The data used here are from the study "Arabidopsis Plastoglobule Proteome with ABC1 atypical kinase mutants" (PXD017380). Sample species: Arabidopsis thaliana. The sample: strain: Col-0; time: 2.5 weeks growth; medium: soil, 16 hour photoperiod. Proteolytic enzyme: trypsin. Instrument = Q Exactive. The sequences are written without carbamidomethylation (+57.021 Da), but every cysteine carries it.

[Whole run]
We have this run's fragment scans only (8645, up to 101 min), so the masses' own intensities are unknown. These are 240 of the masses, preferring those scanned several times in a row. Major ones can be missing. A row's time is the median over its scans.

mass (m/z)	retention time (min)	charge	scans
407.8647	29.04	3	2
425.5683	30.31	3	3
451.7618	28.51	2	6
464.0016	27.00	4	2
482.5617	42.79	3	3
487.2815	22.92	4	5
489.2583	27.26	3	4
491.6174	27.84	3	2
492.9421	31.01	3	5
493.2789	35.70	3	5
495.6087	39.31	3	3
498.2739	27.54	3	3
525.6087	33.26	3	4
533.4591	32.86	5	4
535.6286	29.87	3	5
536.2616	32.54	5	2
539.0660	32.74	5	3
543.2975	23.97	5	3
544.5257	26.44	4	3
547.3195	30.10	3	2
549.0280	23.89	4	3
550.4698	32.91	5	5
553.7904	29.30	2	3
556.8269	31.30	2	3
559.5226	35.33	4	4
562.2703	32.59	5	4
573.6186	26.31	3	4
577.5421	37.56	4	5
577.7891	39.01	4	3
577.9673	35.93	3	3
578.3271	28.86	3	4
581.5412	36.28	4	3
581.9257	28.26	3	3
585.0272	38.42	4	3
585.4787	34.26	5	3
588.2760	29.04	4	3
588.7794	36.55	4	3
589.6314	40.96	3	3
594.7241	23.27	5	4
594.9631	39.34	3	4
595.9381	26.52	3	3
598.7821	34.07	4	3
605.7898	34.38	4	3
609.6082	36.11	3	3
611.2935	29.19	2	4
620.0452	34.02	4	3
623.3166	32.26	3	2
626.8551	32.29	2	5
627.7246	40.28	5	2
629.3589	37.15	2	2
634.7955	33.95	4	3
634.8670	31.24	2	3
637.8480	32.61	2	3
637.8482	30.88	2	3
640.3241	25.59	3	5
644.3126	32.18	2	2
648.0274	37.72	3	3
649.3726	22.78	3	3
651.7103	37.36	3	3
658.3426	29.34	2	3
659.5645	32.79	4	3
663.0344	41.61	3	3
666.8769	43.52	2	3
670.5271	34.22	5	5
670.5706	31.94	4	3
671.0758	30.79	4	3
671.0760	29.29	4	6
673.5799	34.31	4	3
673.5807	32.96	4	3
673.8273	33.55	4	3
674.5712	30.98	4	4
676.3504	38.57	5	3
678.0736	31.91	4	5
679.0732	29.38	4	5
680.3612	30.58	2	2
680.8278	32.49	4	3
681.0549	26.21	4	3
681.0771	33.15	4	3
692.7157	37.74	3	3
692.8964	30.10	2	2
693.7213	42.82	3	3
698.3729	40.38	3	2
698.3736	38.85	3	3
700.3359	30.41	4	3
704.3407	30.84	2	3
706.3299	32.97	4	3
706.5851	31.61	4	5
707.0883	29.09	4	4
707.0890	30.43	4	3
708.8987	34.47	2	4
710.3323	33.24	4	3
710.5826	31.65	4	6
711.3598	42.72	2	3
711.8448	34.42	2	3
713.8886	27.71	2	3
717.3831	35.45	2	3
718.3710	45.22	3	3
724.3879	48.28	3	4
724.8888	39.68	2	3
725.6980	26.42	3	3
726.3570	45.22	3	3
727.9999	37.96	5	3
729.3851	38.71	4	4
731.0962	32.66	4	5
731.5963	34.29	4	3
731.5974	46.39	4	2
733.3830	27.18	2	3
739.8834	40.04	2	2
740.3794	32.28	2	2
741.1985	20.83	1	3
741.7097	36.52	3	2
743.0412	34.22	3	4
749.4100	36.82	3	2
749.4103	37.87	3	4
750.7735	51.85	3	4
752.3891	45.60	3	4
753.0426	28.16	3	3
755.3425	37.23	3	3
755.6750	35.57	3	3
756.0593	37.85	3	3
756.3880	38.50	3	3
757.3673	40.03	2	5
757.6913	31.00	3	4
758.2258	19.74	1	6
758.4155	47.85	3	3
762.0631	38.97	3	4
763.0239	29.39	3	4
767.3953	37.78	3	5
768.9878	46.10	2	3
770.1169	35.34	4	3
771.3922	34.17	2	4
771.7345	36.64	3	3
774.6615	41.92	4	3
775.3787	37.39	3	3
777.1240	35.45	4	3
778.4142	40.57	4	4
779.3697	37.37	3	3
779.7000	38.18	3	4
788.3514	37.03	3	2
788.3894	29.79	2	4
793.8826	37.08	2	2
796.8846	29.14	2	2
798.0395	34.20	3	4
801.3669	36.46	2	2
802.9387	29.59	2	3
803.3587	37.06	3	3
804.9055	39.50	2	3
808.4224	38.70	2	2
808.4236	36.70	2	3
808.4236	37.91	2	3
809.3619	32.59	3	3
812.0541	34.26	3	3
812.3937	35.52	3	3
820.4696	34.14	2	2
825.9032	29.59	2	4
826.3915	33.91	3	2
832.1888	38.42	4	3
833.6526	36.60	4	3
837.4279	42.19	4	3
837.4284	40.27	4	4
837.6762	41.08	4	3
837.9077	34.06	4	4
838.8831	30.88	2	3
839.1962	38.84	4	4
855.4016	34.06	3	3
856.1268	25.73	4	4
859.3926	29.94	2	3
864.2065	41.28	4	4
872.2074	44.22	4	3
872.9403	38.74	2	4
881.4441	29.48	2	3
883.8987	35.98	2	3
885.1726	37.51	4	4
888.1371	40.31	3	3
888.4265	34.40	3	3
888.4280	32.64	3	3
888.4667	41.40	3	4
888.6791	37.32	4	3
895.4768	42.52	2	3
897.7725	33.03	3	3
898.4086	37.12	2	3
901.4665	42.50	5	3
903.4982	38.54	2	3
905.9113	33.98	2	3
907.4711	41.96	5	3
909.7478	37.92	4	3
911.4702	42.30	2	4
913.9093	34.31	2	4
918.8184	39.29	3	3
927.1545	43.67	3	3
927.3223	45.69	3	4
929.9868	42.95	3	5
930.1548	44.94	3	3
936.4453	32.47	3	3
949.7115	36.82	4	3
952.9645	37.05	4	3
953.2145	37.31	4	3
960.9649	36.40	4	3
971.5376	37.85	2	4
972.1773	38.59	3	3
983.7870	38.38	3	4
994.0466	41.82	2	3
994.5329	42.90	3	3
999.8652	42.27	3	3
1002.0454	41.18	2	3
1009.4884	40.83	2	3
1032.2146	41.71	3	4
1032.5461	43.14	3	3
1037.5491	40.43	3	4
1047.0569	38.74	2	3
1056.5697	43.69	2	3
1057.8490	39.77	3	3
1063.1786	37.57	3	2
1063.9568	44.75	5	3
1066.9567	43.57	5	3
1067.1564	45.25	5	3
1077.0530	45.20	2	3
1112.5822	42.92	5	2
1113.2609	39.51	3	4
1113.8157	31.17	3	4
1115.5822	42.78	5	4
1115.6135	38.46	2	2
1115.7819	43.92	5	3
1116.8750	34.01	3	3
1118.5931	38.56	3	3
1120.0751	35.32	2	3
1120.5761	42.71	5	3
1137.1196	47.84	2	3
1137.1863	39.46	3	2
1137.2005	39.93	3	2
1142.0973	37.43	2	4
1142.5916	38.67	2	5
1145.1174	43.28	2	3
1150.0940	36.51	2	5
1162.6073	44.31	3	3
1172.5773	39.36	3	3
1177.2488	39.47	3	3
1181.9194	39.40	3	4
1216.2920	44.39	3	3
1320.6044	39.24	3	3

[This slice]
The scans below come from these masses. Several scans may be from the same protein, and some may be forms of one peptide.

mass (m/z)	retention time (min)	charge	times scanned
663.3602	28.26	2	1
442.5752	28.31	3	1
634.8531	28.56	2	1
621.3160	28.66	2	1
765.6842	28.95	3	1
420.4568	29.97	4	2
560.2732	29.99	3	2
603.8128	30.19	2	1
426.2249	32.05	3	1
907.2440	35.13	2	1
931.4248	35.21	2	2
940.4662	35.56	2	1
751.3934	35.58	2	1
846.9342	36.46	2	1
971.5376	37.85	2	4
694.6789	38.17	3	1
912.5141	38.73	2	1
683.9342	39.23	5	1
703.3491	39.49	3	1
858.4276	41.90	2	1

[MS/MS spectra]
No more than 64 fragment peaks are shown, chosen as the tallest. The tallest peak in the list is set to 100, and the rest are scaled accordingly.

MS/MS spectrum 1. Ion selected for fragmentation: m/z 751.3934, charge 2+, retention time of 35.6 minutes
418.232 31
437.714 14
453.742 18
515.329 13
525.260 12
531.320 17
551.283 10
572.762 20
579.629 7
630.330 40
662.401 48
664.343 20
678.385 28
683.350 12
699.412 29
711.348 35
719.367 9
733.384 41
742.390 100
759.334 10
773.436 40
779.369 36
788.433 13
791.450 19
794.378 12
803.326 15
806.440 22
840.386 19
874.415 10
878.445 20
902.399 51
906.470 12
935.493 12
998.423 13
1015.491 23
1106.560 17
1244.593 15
First choice: unidentified

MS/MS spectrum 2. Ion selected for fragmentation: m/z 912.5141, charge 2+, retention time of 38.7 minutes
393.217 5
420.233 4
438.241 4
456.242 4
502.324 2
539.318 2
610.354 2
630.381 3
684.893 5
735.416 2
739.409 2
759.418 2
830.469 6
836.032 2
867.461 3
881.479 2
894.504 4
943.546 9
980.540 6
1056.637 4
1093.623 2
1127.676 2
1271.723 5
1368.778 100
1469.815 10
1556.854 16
First choice: GPLSTPGSAIIAEQLIEK (confidence 99%)
Explained peaks:
b5-H2O: 438.241
b5: 456.242
y4: 502.324
int. PGSAII: 539.318
y5: 630.381
y13++: 684.893
y14++: 735.416
y6: 759.418
y7: 830.469
b10: 881.479
y8: 943.546
y9: 1056.637
y10: 1127.676
y12: 1271.723
y13: 1368.778
y14: 1469.815
y15: 1556.854

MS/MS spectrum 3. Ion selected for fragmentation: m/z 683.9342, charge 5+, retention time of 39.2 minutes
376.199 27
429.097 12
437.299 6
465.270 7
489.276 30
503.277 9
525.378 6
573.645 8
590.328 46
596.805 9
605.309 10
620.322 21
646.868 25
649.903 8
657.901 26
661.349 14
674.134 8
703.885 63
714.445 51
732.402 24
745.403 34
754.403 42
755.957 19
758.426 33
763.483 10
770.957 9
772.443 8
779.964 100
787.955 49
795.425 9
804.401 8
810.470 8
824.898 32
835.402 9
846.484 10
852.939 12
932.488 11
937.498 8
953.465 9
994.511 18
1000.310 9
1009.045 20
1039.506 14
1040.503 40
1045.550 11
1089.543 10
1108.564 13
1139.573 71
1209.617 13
First choice: unassigned

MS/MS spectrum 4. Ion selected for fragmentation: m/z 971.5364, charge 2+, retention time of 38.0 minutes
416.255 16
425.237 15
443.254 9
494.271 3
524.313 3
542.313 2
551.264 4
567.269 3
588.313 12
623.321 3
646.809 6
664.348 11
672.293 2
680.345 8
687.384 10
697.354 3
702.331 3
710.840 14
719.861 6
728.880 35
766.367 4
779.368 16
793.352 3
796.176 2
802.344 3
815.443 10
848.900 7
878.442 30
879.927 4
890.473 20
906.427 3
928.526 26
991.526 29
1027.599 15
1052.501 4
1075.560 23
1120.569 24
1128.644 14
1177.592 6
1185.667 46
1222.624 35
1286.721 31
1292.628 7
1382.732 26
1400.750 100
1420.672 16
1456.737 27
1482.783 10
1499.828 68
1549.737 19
First choice: EVTIVNTGTVLQVGDGIAR (confidence 99%)
Explained peaks:
b4-H2O: 425.237
b4: 443.254
b5-H2O: 524.313
y6: 588.313
y7: 687.384
y8: 815.443
y9: 928.526
y10: 1027.599
y11: 1128.644
y12: 1185.667
y13: 1286.721
y14: 1400.750
y15: 1499.828

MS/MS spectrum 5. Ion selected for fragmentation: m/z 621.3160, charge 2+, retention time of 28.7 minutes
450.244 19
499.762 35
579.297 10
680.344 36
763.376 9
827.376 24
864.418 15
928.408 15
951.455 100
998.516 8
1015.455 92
First choice: LLSTM[Oxidation]TEQFR (confidence 99%)
Explained peaks:
y3: 450.244
y4: 579.297
y5: 680.344
y6-CH4SO: 763.376
y6: 827.376
y7: 928.408
y8-CH4SO: 951.455
y8: 1015.455

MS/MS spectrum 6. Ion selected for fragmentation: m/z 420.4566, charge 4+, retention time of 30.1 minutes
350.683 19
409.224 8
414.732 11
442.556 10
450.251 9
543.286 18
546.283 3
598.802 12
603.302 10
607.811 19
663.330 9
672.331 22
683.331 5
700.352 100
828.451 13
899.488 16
First choice: TSFEEWAKPGHFSR (confidence 99%)
Explained peaks:
y6++: 350.683
y3: 409.224
y7++: 414.732
y8++: 450.251
y9++: 543.286
y4: 546.283
y10-H2O++: 598.802
y5: 603.302
y10++: 607.811
y11-H2O++: 663.330
y11++: 672.331
y6-NH3: 683.331
y6: 700.352
y7: 828.451
y8: 899.488

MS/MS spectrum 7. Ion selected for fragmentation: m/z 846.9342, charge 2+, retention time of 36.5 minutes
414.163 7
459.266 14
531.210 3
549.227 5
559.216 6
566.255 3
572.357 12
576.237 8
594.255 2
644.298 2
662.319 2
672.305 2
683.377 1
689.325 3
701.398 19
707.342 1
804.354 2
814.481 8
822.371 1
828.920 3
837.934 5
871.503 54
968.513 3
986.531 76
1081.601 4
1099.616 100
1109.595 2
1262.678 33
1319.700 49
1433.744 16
First choice: TGTNGYLDGLEIGQVR (confidence 99%)
Explained peaks:
b5-NH3: 414.163
y4: 459.266
a6: 566.255
y5: 572.357
b6: 594.255
b7-H2O: 689.325
y6: 701.398
b7: 707.342
b8-H2O: 804.354
y7: 814.481
b8: 822.371
prec-H2O++: 837.934
y8: 871.503
y9-H2O: 968.513
y9: 986.531
y10-H2O: 1081.601
y10: 1099.616
y11: 1262.678
y12: 1319.700
y13: 1433.744

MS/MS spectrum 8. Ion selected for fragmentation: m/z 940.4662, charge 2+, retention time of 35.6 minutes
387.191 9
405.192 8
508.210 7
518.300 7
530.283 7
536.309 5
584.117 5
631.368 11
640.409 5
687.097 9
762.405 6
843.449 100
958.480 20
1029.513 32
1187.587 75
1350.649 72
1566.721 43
First choice: TIVSEYGTADPDLLEEK (confidence 99%)
Explained peaks:
y3-H2O: 387.191
b5: 530.283
y5: 631.368
y7: 843.449
y8: 958.480
y9: 1029.513
y11: 1187.587
y12: 1350.649
y14: 1566.721

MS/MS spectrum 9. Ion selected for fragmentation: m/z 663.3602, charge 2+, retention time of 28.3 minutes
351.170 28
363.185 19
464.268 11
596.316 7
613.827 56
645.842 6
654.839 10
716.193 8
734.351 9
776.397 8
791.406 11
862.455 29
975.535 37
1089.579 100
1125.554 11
First choice: VHNLASEIVDTK (confidence 99%)
Explained peaks:
y3: 363.185
b4: 464.268
y11++: 613.827
prec-NH3++: 654.839
b7-NH3: 734.351
y7: 791.406
y8: 862.455
y9: 975.535
y10: 1089.579

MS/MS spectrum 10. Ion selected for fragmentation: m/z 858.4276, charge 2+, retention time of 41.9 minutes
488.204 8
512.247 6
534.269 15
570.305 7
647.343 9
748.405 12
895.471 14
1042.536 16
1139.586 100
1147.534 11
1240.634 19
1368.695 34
First choice: FAEGATPFFTLNWSK (confidence 99%)
Explained peaks:
y4: 534.269
y9++: 570.305
y5: 647.343
y6: 748.405
y7: 895.471
y8: 1042.536
y9: 1139.586
y10: 1240.634
y12: 1368.695

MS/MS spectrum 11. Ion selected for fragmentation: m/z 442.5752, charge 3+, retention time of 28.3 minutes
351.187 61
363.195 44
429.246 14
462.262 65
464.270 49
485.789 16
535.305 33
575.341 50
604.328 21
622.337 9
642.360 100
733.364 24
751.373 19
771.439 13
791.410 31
Same neutral mass as scan 9, in a different charge state and at about the same time. Recurring here: scan 9's b4, y3 and y7.
First choice: VHNLASEIVDTK (confidence 90%)
Explained peaks:
b3: 351.187
y3: 363.195
y4: 462.262
b4: 464.270
b5: 535.305
y5: 575.341
b6-H2O: 604.328
b6: 622.337
b7-H2O: 733.364
b7: 751.373
y7: 791.410

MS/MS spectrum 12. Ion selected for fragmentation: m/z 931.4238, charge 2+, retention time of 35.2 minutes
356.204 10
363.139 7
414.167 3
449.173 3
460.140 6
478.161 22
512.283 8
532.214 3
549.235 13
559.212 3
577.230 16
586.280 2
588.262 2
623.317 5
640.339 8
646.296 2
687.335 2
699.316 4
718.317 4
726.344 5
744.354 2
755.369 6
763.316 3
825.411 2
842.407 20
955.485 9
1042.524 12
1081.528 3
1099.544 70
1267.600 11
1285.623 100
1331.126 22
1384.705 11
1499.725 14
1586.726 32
First choice: M[Oxidation]QSDVWGSISDQGVVTH (confidence 99%)
Explained peaks:
b3: 363.139
b4-CH4SO: 414.167
b4: 478.161
y5: 512.283
a5: 549.235
b5-H2O: 559.212
b5: 577.230
y6-NH3: 623.317
y6: 640.339
b6-CH4SO: 699.316
y7: 755.369
b6: 763.316
y8: 842.407
y9: 955.485
y10: 1042.524
y11-H2O: 1081.528
y11: 1099.544
y12-H2O: 1267.600
y12: 1285.623
y13: 1384.705
y14: 1499.725
y15: 1586.726

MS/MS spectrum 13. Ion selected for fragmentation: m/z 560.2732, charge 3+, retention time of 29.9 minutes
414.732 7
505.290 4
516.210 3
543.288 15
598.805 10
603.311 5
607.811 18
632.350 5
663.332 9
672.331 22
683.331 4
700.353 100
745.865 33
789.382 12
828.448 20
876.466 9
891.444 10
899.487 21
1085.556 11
The same neutral mass as scan 6, in a different charge state and at about the same time. Recurring here: that scan's y5, y6, y7, y7++, y8, y9++, y10++ and y11++.
First choice: TSFEEWAKPGHFSR (confidence 99%)
Explained peaks:
y7++: 414.732
int. EEWA: 516.210
y9++: 543.288
y10-H2O++: 598.805
y5: 603.311
y10++: 607.811
y11-H2O++: 663.332
y11++: 672.331
y6-NH3: 683.331
y6: 700.353
y12++: 745.865
y13++: 789.382
y7: 828.448
y8: 899.487
y9: 1085.556

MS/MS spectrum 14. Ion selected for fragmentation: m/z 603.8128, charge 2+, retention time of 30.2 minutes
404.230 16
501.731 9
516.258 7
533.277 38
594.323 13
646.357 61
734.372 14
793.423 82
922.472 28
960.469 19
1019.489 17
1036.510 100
First choice: AVNEFLETQR (confidence 99%)
Explained peaks:
y3: 404.230
y4: 533.277
y5: 646.357
y6: 793.423
y7: 922.472
y8-NH3: 1019.489
y8: 1036.510

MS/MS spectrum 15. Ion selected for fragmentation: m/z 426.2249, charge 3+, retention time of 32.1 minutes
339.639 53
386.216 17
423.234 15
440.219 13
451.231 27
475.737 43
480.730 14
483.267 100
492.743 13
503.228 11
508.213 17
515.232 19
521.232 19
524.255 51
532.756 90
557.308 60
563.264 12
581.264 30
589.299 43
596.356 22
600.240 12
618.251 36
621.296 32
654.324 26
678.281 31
First choice: VINALANPIDGR, carrying an aluminium ion in place of three protons (+23.958 Da) at an undetermined site (confidence 40%)
Explained peaks:
y8++: 440.219
y9++: 475.737
y10++: 532.756
y5: 581.264
y11++: 589.299
y6-NH3: 678.281

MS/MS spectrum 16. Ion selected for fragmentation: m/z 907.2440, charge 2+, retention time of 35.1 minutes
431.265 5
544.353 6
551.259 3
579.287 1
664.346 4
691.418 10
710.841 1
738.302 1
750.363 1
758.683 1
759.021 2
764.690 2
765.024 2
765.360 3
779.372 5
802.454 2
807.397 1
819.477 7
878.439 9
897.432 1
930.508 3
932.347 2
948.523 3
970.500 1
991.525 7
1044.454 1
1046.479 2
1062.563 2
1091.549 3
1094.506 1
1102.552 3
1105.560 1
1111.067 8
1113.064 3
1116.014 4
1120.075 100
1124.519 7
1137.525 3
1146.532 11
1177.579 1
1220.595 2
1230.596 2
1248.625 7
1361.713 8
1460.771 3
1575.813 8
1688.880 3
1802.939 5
First choice: no peptide assigned

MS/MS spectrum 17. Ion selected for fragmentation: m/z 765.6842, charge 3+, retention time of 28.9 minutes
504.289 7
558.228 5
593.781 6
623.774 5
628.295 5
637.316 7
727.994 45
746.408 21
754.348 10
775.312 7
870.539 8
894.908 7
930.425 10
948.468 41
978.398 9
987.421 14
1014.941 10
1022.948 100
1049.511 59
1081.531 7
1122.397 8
First choice: LHADAHDFDSHTSDLEEISR (confidence 90%)
Explained peaks:
y10++: 593.781
b11++: 623.774
y11-H2O++: 628.295
y11++: 637.316
y6: 746.408
b14++: 775.312
y8: 948.468
y17++: 987.421
y18++: 1022.948
y9: 1049.511

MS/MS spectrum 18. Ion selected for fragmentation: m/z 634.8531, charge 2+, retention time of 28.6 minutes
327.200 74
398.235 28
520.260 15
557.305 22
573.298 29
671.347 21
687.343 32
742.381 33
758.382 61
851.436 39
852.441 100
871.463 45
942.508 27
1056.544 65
First choice: VINALANP[Oxidation]IDGR (confidence 65%)
Explained peaks:
b3: 327.200
b4: 398.235
y10-NH3++: 520.260
y5: 573.298
y6: 687.343
y7: 758.382
y8: 871.463
y9: 942.508
y10: 1056.544

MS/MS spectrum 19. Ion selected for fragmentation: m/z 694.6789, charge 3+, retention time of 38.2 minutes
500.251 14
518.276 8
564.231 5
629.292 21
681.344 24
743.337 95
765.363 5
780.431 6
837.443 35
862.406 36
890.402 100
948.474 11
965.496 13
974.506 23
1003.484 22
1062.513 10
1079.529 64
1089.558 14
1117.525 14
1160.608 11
First choice: REDVENFINQGVYEIEK (confidence 99%)
Explained peaks:
b4: 500.251
y4: 518.276
b5: 629.292
y5: 681.344
b6: 743.337
y7: 837.443
a7: 862.406
b7: 890.402
y8-NH3: 948.474
y8: 965.496
b8: 1003.484
y9-NH3: 1062.513
y9: 1079.529
b9: 1117.525

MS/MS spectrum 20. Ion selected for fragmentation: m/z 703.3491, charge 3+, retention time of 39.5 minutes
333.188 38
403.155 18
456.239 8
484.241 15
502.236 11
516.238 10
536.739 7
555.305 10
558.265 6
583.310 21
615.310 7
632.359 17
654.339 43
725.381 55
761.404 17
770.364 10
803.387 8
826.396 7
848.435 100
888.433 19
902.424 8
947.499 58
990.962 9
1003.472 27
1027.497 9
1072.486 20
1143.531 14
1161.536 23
First choice: AFQHVAAYDSAVSEWLWK (confidence 99%)
Explained peaks:
y2: 333.188
a4: 456.239
b4: 484.241
b9++: 502.236
b10-H2O++: 536.739
a5: 555.305
b5: 583.310
y4: 632.359
b6: 654.339
b7: 725.381
y5: 761.404
y6: 848.435
b8: 888.433
y7: 947.499
b9: 1003.472
b10-H2O: 1072.486
b11-H2O: 1143.531
b11: 1161.536

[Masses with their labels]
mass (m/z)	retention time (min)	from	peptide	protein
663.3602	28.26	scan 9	VHNLASEIVDTK	At5g02940
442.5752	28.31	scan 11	VHNLASEIVDTK	At5g02940
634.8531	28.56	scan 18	VINALANP[Oxidation]IDGR (uncertain)	atpA, if the peptide is right
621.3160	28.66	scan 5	LLSTM[Oxidation]TEQFR	At5g02940 (or a close relative)
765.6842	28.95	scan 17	LHADAHDFDSHTSDLEEISR	psaA
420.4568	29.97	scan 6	TSFEEWAKPGHFSR	psaA
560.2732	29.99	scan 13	TSFEEWAKPGHFSR	psaA
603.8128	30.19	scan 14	AVNEFLETQR	TIG
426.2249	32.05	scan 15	VINALANPIDGR plus an aluminium ion in place of three protons (+23.958 Da), site not determined (only a guess)	atpA, if the peptide is right
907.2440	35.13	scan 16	unassigned	-
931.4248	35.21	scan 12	M[Oxidation]QSDVWGSISDQGVVTH	psaA
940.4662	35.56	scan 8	TIVSEYGTADPDLLEEK	PHS1
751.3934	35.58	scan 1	unassigned	-
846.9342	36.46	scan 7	TGTNGYLDGLEIGQVR	atpA
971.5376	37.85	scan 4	EVTIVNTGTVLQVGDGIAR	atpA
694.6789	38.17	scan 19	REDVENFINQGVYEIEK	SPPA
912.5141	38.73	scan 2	GPLSTPGSAIIAEQLIEK	SPPA
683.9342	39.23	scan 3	unassigned	-
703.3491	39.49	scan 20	AFQHVAAYDSAVSEWLWK	MGS-like domain-containing protein (A0A5S9X4B6)
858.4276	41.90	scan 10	FAEGATPFFTLNWSK	psaA

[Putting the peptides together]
- Scans 2 and 19: 2 peptides of Serine protease SPPA, chloroplastic (SPPA, Q9C9C0). These scans cover residues 303-319 and 390-407 of its 677 residues.
- Scans 4 and 7: 2 peptides of ATP synthase subunit alpha, chloroplastic (atpA, P56757). These scans cover residues 23-41 and 440-455 of its 507 residues. Scans 15 and 18 may belong here too.
- Scans 5, 9 and 11: 2 peptides of Putative ion channel POLLUX-like 1 (At5g02940, Q8VZM7). These scans cover residues 232-241 and 680-691 of its 813 residues. 1 of the peptides could also come from a close relative.
- Scans 6, 10, 12, 13 and 17: 4 peptides of Photosystem I P700 chlorophyll a apoprotein A1 (psaA, P56766). These scans cover residues 21-34, 49-68, 254-268 and 612-628 of its 750 residues.